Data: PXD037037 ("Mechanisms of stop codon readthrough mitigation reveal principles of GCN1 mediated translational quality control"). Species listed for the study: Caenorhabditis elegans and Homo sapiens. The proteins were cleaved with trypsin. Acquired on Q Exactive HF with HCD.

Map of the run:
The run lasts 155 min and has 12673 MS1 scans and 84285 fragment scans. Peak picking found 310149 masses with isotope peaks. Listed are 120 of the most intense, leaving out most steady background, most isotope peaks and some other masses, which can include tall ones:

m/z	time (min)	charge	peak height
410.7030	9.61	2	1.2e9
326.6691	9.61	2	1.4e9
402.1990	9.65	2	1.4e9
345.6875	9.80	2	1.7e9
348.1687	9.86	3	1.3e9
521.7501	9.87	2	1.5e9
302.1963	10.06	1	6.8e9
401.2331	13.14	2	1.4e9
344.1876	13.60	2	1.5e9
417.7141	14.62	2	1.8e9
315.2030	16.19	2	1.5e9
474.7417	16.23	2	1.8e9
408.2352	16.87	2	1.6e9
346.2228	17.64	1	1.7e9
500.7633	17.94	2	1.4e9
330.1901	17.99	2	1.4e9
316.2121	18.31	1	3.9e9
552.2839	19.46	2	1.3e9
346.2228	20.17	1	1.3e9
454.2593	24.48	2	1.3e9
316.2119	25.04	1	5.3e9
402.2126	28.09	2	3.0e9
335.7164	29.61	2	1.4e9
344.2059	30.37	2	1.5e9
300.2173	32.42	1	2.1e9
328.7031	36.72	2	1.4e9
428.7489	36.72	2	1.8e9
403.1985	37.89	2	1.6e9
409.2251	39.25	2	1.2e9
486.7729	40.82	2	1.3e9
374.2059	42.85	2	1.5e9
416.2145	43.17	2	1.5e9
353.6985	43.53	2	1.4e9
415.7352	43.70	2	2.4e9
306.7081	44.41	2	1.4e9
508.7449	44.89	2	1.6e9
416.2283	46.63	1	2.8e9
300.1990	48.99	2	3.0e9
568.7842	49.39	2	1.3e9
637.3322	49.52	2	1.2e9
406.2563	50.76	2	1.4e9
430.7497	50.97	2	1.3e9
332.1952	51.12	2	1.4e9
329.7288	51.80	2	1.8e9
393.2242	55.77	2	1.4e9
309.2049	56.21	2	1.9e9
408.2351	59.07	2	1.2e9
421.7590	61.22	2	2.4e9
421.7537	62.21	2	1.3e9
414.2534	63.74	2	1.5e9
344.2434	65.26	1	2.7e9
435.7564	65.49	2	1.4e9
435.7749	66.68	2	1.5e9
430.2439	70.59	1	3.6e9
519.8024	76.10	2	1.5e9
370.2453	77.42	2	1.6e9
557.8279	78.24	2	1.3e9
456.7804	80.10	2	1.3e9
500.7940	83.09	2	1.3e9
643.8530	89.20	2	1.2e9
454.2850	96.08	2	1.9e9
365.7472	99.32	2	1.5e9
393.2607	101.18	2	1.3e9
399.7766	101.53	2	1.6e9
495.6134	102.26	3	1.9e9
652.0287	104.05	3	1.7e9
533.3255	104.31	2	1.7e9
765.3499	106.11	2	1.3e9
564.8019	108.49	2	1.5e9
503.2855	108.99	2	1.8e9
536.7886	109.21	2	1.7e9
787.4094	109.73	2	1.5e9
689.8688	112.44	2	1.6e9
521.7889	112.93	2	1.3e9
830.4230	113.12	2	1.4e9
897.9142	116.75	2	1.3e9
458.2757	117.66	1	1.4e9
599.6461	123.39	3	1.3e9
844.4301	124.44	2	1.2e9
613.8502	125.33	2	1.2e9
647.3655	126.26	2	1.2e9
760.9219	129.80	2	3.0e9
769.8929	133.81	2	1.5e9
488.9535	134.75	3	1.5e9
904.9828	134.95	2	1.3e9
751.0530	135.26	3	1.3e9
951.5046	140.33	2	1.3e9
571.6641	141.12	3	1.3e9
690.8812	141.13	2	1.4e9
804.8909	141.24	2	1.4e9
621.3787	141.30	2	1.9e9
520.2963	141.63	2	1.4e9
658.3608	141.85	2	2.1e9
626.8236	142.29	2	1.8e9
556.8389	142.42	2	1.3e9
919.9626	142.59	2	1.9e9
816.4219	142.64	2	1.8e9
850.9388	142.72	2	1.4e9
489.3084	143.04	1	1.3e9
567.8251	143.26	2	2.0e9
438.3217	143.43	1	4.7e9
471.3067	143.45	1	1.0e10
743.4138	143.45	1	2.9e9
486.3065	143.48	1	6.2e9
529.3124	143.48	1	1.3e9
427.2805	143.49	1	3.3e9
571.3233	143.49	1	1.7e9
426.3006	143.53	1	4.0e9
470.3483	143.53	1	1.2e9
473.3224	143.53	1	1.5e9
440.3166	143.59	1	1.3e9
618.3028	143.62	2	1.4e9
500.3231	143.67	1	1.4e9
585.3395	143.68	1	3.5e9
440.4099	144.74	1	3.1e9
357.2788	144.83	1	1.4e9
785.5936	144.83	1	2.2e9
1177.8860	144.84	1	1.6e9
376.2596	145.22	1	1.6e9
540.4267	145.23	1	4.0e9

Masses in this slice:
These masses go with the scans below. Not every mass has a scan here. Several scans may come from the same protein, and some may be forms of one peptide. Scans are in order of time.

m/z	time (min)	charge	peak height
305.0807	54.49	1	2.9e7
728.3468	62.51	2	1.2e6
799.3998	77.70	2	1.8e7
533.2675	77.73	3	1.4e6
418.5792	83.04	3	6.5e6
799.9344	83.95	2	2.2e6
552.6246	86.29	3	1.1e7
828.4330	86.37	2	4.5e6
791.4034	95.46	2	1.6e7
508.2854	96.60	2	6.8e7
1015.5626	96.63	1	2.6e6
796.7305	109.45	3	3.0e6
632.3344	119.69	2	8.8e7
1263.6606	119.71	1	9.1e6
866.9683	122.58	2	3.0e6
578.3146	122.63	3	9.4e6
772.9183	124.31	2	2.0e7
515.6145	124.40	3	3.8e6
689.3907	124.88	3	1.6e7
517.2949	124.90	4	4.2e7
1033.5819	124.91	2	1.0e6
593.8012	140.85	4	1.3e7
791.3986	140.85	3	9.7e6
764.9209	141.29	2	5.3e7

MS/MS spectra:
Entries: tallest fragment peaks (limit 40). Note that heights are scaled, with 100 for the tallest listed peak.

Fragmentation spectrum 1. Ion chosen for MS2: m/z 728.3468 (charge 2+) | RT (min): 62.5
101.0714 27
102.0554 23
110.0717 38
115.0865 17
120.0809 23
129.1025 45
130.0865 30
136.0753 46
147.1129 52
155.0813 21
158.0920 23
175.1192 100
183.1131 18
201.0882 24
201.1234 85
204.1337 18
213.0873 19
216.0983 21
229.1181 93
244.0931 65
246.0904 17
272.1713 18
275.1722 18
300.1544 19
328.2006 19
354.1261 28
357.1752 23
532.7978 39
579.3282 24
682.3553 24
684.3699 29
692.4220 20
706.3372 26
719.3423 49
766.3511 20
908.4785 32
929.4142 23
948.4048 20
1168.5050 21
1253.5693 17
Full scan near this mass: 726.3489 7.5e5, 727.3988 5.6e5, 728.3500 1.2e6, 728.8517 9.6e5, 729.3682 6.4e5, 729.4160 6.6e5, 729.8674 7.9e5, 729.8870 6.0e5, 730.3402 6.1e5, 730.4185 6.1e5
Peptide candidates:
1. IDQGLYNGYQER (prob. 40%)
Interpreted peaks: 101.0714 imm Q | 102.0554 imm E | 136.0753 imm Y | 158.0920 y1-17 | 175.1192 y1 | 201.1234 a2 | 229.1181 b2 | 357.1752 b3 | 719.3423 precursor-18(2+) | 766.3511 y6 | 929.4142 y7

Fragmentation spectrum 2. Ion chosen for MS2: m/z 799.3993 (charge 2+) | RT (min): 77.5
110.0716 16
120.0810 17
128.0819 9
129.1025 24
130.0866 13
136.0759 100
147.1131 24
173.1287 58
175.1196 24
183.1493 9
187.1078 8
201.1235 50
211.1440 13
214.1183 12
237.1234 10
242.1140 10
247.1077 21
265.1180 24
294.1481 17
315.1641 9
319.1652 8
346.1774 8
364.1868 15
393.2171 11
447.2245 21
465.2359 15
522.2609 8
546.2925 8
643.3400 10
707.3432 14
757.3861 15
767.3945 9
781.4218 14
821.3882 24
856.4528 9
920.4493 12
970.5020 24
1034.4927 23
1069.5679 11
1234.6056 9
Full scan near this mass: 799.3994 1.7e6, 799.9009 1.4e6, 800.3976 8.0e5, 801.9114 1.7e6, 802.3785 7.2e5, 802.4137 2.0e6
Peptide candidates:
1. SLYTVNVNGQEVM[Oxidation]K (prob. 99%)
Interpreted peaks: 129.1025 y1-18 | 130.0866 y1-17 | 136.0759 imm Y | 147.1131 y1 | 173.1287 a2 | 201.1235 b2 | 214.1183 VN internal | 237.1234 YT-28 internal | 247.1077 YT-18 internal | 265.1180 YT internal | 294.1481 y2 | 315.1641 TVN internal | 346.1774 b3-18 | 364.1868 b3 | 393.2171 y3 | 447.2245 b4-18 | 465.2359 b4 | 522.2609 y4 | 546.2925 b5-18 | 643.3400 y6-64 | 707.3432 y6 | 757.3861 y7-64 | 767.3945 precursor-64(2+) | 821.3882 y7 | 856.4528 y8-64 | 920.4493 y8 | 970.5020 y9-64 | 1034.4927 y9 | 1069.5679 y10-64 | 1234.6056 y11

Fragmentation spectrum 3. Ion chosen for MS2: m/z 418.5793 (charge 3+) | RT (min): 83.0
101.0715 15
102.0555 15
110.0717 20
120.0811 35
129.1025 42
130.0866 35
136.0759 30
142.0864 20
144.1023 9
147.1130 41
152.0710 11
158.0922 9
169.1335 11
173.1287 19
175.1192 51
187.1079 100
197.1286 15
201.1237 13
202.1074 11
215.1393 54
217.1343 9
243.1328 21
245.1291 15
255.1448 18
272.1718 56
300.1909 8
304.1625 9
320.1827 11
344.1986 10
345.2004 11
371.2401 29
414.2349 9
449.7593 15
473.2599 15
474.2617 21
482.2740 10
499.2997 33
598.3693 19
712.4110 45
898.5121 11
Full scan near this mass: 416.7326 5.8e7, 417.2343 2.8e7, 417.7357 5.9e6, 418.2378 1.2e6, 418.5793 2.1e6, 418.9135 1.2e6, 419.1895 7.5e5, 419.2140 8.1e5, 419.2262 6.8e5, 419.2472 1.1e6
Peptide candidates:
1. IELK[Carboxymethyl]NVQVPR (prob. 75%)
Interpreted peaks: 101.0715 imm Q | 102.0555 imm E | 158.0922 y1-17 | 175.1192 y1 | 215.1393 a2 | 243.1328 b2 | 255.1448 y2-17 | 272.1718 y2 | 371.2401 y3 | 414.2349 LK[Carboxymethyl]N internal | 449.7593 y7(2+) | 482.2740 y4-17 | 499.2997 y4 | 598.3693 y5 | 712.4110 y6 | 898.5121 y7

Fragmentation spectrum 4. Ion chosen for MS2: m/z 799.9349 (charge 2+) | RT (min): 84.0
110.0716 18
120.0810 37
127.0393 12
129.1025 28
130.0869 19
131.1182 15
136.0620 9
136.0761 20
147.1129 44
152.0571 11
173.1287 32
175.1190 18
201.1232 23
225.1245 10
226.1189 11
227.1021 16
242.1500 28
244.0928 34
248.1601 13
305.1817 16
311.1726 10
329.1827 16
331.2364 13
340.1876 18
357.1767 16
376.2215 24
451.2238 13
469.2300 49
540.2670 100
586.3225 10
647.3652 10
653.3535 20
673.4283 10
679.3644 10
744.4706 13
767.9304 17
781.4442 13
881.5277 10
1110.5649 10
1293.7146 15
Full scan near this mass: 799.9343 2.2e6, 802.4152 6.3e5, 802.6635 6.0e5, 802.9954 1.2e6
Peptide candidates:
1. IQSLM[Oxidation]EHALAIAGTK (prob. 99%)
Interpreted peaks: 110.0716 imm H | 129.1025 y1-18 | 130.0869 y1-17 | 147.1129 y1 | 225.1245 b2-17 | 242.1500 b2 | 248.1601 y2 | 305.1817 y3 | 311.1726 b3-18 | 329.1827 b3 | 376.2215 y4 | 647.3652 y13-64(2+) | 673.4283 y7 | 679.3644 y13(2+) | 744.4706 y8 | 767.9304 precursor-64(2+) | 881.5277 y9 | 1110.5649 b10 | 1293.7146 y13-64

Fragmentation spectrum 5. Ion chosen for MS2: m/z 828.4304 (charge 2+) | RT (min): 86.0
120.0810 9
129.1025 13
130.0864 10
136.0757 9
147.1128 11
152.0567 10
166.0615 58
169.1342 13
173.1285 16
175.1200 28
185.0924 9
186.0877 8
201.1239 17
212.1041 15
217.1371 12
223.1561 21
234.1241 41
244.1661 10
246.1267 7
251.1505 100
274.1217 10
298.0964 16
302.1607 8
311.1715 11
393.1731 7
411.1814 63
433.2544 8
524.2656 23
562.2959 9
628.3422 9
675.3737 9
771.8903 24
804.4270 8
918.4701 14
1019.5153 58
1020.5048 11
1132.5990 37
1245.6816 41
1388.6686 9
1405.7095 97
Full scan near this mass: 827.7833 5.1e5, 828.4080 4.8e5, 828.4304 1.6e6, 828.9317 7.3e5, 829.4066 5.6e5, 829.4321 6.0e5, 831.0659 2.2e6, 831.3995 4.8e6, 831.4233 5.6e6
Peptide candidates:
1. IHC[Carbamidomethyl]LITNEISNSVR (prob. 99%)
Interpreted peaks: 173.1285 IS-28 internal | 175.1200 y1 | 201.1239 IS internal | 223.1561 a2 | 246.1267 C[Carbamidomethyl]L-28 internal | 251.1505 b2 | 274.1217 C[Carbamidomethyl]L internal | 298.0964 HC[Carbamidomethyl] internal | 393.1731 b3-18 | 411.1814 b3 | 524.2656 b4 | 562.2959 y5 | 675.3737 y6 | 771.8903 y13(2+) | 804.4270 y7 | 918.4701 y8 | 1019.5153 y9 | 1132.5990 y10 | 1245.6816 y11 | 1405.7095 y12

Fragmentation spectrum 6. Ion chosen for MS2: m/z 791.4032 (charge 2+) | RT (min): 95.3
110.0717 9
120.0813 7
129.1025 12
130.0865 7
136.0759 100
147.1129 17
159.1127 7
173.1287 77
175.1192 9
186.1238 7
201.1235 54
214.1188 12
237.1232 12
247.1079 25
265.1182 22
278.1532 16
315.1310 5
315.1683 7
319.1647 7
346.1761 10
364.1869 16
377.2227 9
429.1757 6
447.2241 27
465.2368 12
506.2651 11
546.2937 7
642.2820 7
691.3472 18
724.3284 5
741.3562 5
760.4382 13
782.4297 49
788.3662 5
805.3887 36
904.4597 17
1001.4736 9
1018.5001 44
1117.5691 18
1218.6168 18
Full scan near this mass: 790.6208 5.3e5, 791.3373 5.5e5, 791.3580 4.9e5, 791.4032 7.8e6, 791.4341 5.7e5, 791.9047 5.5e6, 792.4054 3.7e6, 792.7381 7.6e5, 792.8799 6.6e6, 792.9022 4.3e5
Against scan 2, this peptide measures about 15.99 Da lighter. Recurring here: scan 2's b2, b3, b4 and y1. Shifted by that mass: that scan's y2 to 278.1532, y3 to 377.2227, y4 to 506.2651, y6 to 691.3472, y7 to 805.3887.
Peptide candidates:
1. SLYTVNVNGQEVMK (prob. 99%)
Interpreted peaks: 129.1025 y1-18 | 130.0865 y1-17 | 136.0759 imm Y | 147.1129 y1 | 173.1287 a2 | 186.1238 VN-28 internal | 201.1235 b2 | 214.1188 VN internal | 237.1232 YT-28 internal | 247.1079 YT-18 internal | 265.1182 YT internal | 278.1532 y2 | 315.1310 GQE internal | 315.1683 TVN internal | 346.1761 b3-18 | 364.1869 b3 | 377.2227 y3 | 429.1757 NGQE internal | 447.2241 b4-18 | 465.2368 b4 | 506.2651 y4 | 546.2937 b5-18 | 691.3472 y6 | 788.3662 y7-17 | 805.3887 y7 | 904.4597 y8 | 1001.4736 y9-17 | 1018.5001 y9 | 1117.5691 y10 | 1218.6168 y11

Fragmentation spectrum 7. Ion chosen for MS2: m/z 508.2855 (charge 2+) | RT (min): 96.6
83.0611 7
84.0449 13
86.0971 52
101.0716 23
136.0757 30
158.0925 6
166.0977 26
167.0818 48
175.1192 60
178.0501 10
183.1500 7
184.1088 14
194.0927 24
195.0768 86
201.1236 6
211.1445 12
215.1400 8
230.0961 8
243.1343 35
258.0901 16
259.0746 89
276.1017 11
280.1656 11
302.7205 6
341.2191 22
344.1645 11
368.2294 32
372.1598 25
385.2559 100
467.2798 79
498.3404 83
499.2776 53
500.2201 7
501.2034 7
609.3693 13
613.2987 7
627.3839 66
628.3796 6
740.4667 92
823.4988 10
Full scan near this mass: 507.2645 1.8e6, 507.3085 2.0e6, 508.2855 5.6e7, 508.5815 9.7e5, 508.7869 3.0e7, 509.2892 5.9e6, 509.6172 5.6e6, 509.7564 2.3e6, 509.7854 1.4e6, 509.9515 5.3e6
Peptide candidates:
1. QM[Oxidation]LELPLR (prob. 99%)
Interpreted peaks: 84.0449 imm E-18 | 86.0971 imm L/I | 101.0716 a1 | 158.0925 y1-17 | 175.1192 y1 | 183.1500 LP-28 internal | 211.1445 LP internal | 215.1400 LE-28 internal | 243.1343 LE internal | 258.0901 b2-18 | 259.0746 b2-17 | 276.1017 b2 | 368.2294 y3-17 | 372.1598 b3-17 | 385.2559 y3 | 498.3404 y4 | 499.2776 precursor-18(2+) | 500.2201 b4-18 | 501.2034 b4-17 | 609.3693 y5-18 | 613.2987 b5-18 | 627.3839 y5 | 740.4667 y6

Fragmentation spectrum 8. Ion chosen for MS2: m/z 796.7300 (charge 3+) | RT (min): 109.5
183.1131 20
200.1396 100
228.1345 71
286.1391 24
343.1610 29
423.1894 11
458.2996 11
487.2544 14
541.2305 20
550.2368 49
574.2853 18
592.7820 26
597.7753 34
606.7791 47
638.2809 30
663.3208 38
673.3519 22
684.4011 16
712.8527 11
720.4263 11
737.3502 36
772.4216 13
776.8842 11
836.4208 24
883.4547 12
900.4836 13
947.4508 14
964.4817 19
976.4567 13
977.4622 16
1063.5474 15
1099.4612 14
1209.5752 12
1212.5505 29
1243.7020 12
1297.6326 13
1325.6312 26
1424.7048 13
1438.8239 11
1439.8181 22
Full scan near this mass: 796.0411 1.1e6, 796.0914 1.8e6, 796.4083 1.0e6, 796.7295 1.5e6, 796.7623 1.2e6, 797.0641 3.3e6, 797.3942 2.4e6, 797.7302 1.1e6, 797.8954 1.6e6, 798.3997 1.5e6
Peptide candidates:
1. MMHTRPEESLLVQVVSQM[Oxidation]EK (prob. 90%)
Interpreted peaks: 200.1396 VQ-28 internal | 228.1345 VQ internal | 423.1894 y3 | 487.2544 y4-64 | 541.2305 b9-18(2+) | 550.2368 b9(2+) | 574.2853 y5-64 | 597.7753 b10-18(2+) | 606.7791 b10(2+) | 638.2809 y5 | 663.3208 b11(2+) | 673.3519 y6-64 | 712.8527 b12(2+) | 737.3502 y6 | 772.4216 y7-64 | 776.8842 b13(2+) | 836.4208 y7 | 900.4836 y8-64 | 947.4508 y8-17 | 964.4817 y8 | 1063.5474 y9 | 1099.4612 b9 | 1212.5505 b10 | 1297.6326 a11 | 1325.6312 b11 | 1424.7048 b12

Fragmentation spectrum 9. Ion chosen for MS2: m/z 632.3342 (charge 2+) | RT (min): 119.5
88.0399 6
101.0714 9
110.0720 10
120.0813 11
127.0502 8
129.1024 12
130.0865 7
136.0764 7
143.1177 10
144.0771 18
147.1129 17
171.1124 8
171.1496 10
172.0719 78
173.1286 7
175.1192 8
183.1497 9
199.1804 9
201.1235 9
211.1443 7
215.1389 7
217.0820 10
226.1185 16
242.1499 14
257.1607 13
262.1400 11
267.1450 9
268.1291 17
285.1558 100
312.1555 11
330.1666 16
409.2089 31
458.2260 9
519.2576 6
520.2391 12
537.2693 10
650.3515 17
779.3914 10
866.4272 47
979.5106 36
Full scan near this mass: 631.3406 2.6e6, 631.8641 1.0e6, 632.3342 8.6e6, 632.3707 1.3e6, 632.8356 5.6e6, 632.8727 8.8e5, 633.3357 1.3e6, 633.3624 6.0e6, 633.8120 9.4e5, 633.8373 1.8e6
Peptide candidates:
1. NGLISELQFDK (prob. 99%)
Interpreted peaks: 88.0399 imm D | 101.0714 imm Q | 120.0813 imm F | 129.1024 y1-18 | 130.0865 y1-17 | 143.1177 GL-28 internal | 144.0771 a2 | 147.1129 y1 | 171.1124 GL internal | 172.0719 b2 | 173.1286 IS-28 internal | 201.1235 IS internal | 217.0820 SE internal | 242.1499 LQ internal | 257.1607 a3 | 262.1400 y2 | 267.1450 b3-18 | 268.1291 b3-17 | 285.1558 b3 | 312.1555 ISE-18 internal | 330.1666 ISE internal | 409.2089 y3 | 458.2260 SELQ internal | 519.2576 y4-18 | 520.2391 y4-17 | 537.2693 y4 | 650.3515 y5 | 779.3914 y6 | 866.4272 y7 | 979.5106 y8

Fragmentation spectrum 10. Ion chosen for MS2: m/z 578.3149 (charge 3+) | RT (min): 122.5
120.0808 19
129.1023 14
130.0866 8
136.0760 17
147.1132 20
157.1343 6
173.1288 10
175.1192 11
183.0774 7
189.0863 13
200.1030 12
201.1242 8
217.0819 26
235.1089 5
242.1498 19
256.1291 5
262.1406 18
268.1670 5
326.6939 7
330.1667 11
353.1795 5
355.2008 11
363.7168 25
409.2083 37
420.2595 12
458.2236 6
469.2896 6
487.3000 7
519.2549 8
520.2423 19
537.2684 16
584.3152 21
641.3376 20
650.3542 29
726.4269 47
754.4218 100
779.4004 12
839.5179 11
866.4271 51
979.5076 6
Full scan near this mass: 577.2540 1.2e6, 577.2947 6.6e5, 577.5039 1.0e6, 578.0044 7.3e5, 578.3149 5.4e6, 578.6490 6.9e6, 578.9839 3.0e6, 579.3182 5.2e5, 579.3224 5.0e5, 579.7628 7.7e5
Relative to scan 9, the neutral mass is about 469.27 Da heavier. Shared peaks include that scan's y1, y2, y3, y4, y5, y6, y7 and y8. Moved by the same mass: that scan's b2 to 641.3376 (b6 here), b3 to 754.4218 (b7 here).
Peptide candidates:
1. AQLRN[Deamidated]GLISELQFDK (prob. 98%)
Interpreted peaks: 120.0808 imm F | 129.1023 y1-18 | 130.0866 y1-17 | 147.1132 y1 | 173.1288 IS-28 internal | 183.0774 b2-17 | 189.0863 SE-28 internal | 200.1030 b2 | 201.1242 IS internal | 217.0819 SE internal | 242.1498 QL internal | 262.1406 y2 | 330.1667 ISE internal | 409.2083 y3 | 458.2236 SELQ internal | 469.2896 b4 | 519.2549 y4-18 | 520.2423 y4-17 | 537.2684 y4 | 584.3152 b5 | 641.3376 b6 | 650.3542 y5 | 726.4269 a7 | 754.4218 b7 | 779.4004 y6 | 866.4271 y7 | 979.5076 y8

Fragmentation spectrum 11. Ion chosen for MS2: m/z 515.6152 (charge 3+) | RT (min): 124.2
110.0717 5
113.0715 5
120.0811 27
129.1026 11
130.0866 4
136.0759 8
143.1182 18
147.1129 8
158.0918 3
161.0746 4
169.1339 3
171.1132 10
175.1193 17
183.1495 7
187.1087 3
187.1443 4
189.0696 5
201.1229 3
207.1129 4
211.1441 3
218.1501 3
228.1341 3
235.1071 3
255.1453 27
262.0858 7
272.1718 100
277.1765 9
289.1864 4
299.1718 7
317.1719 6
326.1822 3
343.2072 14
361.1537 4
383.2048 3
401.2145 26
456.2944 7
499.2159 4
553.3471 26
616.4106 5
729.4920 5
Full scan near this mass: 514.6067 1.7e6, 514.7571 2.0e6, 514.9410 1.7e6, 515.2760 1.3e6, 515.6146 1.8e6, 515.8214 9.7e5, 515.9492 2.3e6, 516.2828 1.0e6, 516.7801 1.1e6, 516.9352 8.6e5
Peptide candidates:
1. AVVNM[Oxidation]ISFNPIAPR (prob. 90%)
Interpreted peaks: 120.0811 imm F | 143.1182 a2 | 158.0918 y1-17 | 171.1132 b2 | 175.1193 y1 | 183.1495 PI-28 internal | 201.1229 IS internal | 207.1129 SF-28 internal | 211.1441 PI internal | 235.1071 SF internal | 255.1453 y2-17 | 262.0858 NM[Oxidation] internal | 272.1718 y2 | 277.1765 y5(2+) | 326.1822 y3-17 | 343.2072 y3 | 361.1537 VNM[Oxidation] internal | 456.2944 y4 | 553.3471 y5

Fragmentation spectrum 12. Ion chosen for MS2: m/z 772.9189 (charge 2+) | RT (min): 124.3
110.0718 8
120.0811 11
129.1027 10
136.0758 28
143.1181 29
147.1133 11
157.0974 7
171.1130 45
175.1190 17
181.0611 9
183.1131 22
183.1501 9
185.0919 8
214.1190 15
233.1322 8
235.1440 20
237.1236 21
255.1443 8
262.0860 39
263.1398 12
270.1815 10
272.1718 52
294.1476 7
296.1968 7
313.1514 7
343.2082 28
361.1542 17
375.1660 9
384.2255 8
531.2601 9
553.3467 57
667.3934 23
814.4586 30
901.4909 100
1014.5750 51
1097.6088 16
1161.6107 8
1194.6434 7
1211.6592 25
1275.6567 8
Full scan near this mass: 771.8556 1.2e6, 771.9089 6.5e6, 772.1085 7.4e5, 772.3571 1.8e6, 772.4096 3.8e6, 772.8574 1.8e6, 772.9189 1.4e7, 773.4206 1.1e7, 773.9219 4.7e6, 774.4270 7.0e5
The same neutral mass as scan 11, in a different charge state and at about the same time. Recurring here: scan 11's b2, y1, y2, y3 and y5.
Peptide candidates:
1. AVVNM[Oxidation]ISFNPIAPR (prob. 99%)
Interpreted peaks: 120.0811 imm F | 143.1181 a2 | 171.1130 b2 | 175.1190 y1 | 214.1190 VN internal | 255.1443 y2-17 | 262.0860 NM[Oxidation] internal | 270.1815 b3 | 272.1718 y2 | 343.2082 y3 | 361.1542 VNM[Oxidation] internal | 384.2255 b4 | 531.2601 b5 | 553.3467 y5 | 667.3934 y6 | 814.4586 y7 | 901.4909 y8 | 1014.5750 y9 | 1097.6088 y10-64 | 1161.6107 y10 | 1211.6592 y11-64 | 1275.6567 y11

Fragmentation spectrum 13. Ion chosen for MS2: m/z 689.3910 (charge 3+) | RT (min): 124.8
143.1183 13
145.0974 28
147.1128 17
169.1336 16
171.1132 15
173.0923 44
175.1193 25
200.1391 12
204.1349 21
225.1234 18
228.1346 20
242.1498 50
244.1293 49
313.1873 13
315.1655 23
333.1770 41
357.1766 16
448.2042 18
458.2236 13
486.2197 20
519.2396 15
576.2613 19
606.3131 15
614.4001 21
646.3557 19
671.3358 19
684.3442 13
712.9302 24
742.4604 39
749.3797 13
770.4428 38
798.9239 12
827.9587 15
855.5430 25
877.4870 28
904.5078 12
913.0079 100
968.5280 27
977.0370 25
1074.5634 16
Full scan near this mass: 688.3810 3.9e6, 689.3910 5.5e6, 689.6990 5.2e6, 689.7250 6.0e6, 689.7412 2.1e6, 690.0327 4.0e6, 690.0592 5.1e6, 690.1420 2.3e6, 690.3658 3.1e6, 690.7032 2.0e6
Peptide candidates:
1. IQAVDDRYIHLQLVNIR (prob. 99%)
Interpreted peaks: 143.1183 AV-28 internal | 171.1132 AV internal | 175.1193 y1 | 200.1391 NI-28 internal | 225.1234 b2-17 | 228.1346 NI internal | 242.1498 b2 | 313.1873 b3 | 606.3131 b10(2+) | 614.4001 y5 | 712.9302 y11(2+) | 742.4604 y6 | 770.4428 y12(2+) | 827.9587 y13(2+) | 855.5430 y7 | 877.4870 y14(2+) | 913.0079 y15(2+) | 968.5280 y16-17(2+) | 977.0370 y16(2+) | 1074.5634 b9

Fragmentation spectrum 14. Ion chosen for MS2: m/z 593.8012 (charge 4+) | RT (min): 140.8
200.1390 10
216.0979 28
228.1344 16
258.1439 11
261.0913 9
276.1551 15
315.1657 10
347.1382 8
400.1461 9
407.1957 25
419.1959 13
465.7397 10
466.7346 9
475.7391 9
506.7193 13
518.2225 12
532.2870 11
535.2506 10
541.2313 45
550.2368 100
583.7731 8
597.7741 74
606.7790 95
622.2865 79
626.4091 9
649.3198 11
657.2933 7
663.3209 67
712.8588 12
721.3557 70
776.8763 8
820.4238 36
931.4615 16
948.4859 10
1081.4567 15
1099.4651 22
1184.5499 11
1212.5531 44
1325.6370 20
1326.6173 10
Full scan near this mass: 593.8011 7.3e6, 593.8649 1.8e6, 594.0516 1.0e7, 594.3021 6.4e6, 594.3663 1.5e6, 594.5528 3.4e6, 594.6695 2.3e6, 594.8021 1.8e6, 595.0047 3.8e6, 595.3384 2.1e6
Compared with scan 8, this peptide measures about 15.99 Da lighter. Recurring here: that scan's b9, b9(2+), b10, b10(2+), b11, b11(2+), b12(2+) and b13(2+). Shifted by that mass: scan 8's y3 to 407.1957, y5 to 622.2865, y6 to 721.3557, y7 to 820.4238, y8 to 948.4859.
Peptide candidates:
1. MMHTRPEESLLVQVVSQMEK (prob. 99%)
Interpreted peaks: 200.1390 VQ-28 internal | 216.0979 SQ internal | 228.1344 VQ internal | 258.1439 y2-18 | 261.0913 ME internal | 276.1551 y2 | 315.1657 VSQ internal | 347.1382 SQM internal | 400.1461 b3 | 407.1957 y3 | 465.7397 y8-18(2+) | 506.7193 b8(2+) | 518.2225 y4-17 | 535.2506 y4 | 541.2313 b9-18(2+) | 550.2368 b9(2+) | 597.7741 b10-18(2+) | 606.7790 b10(2+) | 622.2865 y5 | 657.2933 b5 | 663.3209 b11(2+) | 712.8588 b12(2+) | 721.3557 y6 | 776.8763 b13(2+) | 820.4238 y7 | 931.4615 y8-17 | 948.4859 y8 | 1081.4567 b9-18 | 1099.4651 b9 | 1184.5499 a10 | 1212.5531 b10 | 1325.6370 b11

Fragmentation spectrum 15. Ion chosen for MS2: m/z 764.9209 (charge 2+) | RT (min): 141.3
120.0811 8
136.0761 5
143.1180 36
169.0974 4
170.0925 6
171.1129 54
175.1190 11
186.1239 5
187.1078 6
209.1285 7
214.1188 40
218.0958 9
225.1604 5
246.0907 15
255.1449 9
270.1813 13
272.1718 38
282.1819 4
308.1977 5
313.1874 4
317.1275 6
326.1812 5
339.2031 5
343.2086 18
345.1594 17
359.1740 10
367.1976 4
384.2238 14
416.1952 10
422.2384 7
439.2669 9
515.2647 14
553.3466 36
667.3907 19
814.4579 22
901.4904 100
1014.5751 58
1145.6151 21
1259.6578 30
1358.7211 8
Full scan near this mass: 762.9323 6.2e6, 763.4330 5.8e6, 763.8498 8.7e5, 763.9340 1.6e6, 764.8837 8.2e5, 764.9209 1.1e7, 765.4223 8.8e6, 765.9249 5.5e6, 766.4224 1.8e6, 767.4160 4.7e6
Against scan 12, the neutral mass is about 16.00 Da lighter. The peaks in common include scan 12's y1, y2, y3, y5, y6, y7, y8 and y9. Shifted by that mass: that scan's b5 to 515.2647, y10 to 1145.6151, y11 to 1259.6578.
Peptide candidates:
1. AVVNMISFNPIAPR (prob. 99%)
Interpreted peaks: 120.0811 imm F | 143.1180 a2 | 169.0974 AP internal | 171.1129 b2 | 175.1190 y1 | 186.1239 VN-28 internal | 214.1188 VN internal | 218.0958 NM-28 internal | 246.0907 NM internal | 255.1449 y2-17 | 270.1813 b3 | 272.1718 y2 | 282.1819 PIA internal | 313.1874 VVN internal | 326.1812 y3-17 | 343.2086 y3 | 345.1594 VNM internal | 359.1740 NMI internal | 367.1976 b4-17 | 384.2238 b4 | 439.2669 y4-17 | 515.2647 b5 | 553.3466 y5 | 667.3907 y6 | 814.4579 y7 | 901.4904 y8 | 1014.5751 y9 | 1145.6151 y10 | 1259.6578 y11 | 1358.7211 y12

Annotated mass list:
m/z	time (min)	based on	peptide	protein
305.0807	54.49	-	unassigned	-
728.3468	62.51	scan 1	IDQGLYNGYQER (only a guess)	asb-2, if the peptide is right
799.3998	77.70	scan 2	SLYTVNVNGQEVM[Oxidation]K	vit-2 (or a close relative)
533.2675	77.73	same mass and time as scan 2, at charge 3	SLYTVNVNGQEVM[Oxidation]K	vit-2 (or a close relative)
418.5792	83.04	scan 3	IELK[Carboxymethyl]NVQVPR (uncertain)	vit-2, if the peptide is right
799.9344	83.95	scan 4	IQSLM[Oxidation]EHALAIAGTK	vit-2 (or a close relative)
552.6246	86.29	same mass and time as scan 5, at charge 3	IHC[Carbamidomethyl]LITNEISNSVR	gyg-2
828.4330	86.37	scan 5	IHC[Carbamidomethyl]LITNEISNSVR	gyg-2
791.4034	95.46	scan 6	SLYTVNVNGQEVMK	vit-2 (or a close relative)
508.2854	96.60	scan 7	QM[Oxidation]LELPLR	vit-2
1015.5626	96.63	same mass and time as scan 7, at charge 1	QM[Oxidation]LELPLR	vit-2
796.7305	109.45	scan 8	MMHTRPEESLLVQVVSQM[Oxidation]EK	vit-2 (or a close relative)
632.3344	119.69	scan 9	NGLISELQFDK	vit-2
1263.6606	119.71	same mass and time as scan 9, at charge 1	NGLISELQFDK	vit-2
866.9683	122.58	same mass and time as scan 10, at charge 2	AQLRN[Deamidated]GLISELQFDK	vit-2
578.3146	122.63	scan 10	AQLRN[Deamidated]GLISELQFDK	vit-2
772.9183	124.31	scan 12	AVVNM[Oxidation]ISFNPIAPR	vit-2 (or a close relative)
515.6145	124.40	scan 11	AVVNM[Oxidation]ISFNPIAPR	vit-2 (or a close relative)
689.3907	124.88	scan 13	IQAVDDRYIHLQLVNIR	vit-2
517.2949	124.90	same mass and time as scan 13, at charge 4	IQAVDDRYIHLQLVNIR	vit-2
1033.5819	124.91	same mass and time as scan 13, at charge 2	IQAVDDRYIHLQLVNIR	vit-2
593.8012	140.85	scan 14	MMHTRPEESLLVQVVSQMEK	vit-2 (or a close relative)
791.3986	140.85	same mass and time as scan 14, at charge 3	MMHTRPEESLLVQVVSQMEK	vit-2 (or a close relative)
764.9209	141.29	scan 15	AVVNMISFNPIAPR	vit-2 (or a close relative)

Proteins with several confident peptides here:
- Scans 2, 4, 6, 7, 8, 9, 10, 11, 12, 13, 14 and 15: 8 peptides of Vitellogenin-2 (vit-2, P05690). These scans cover residues 60-76, 105-127, 139-152, 257-270, 387-401 and 584-603 of its 1613 residues. 4 of the peptides could also come from a close relative. Scan 3 may belong here too.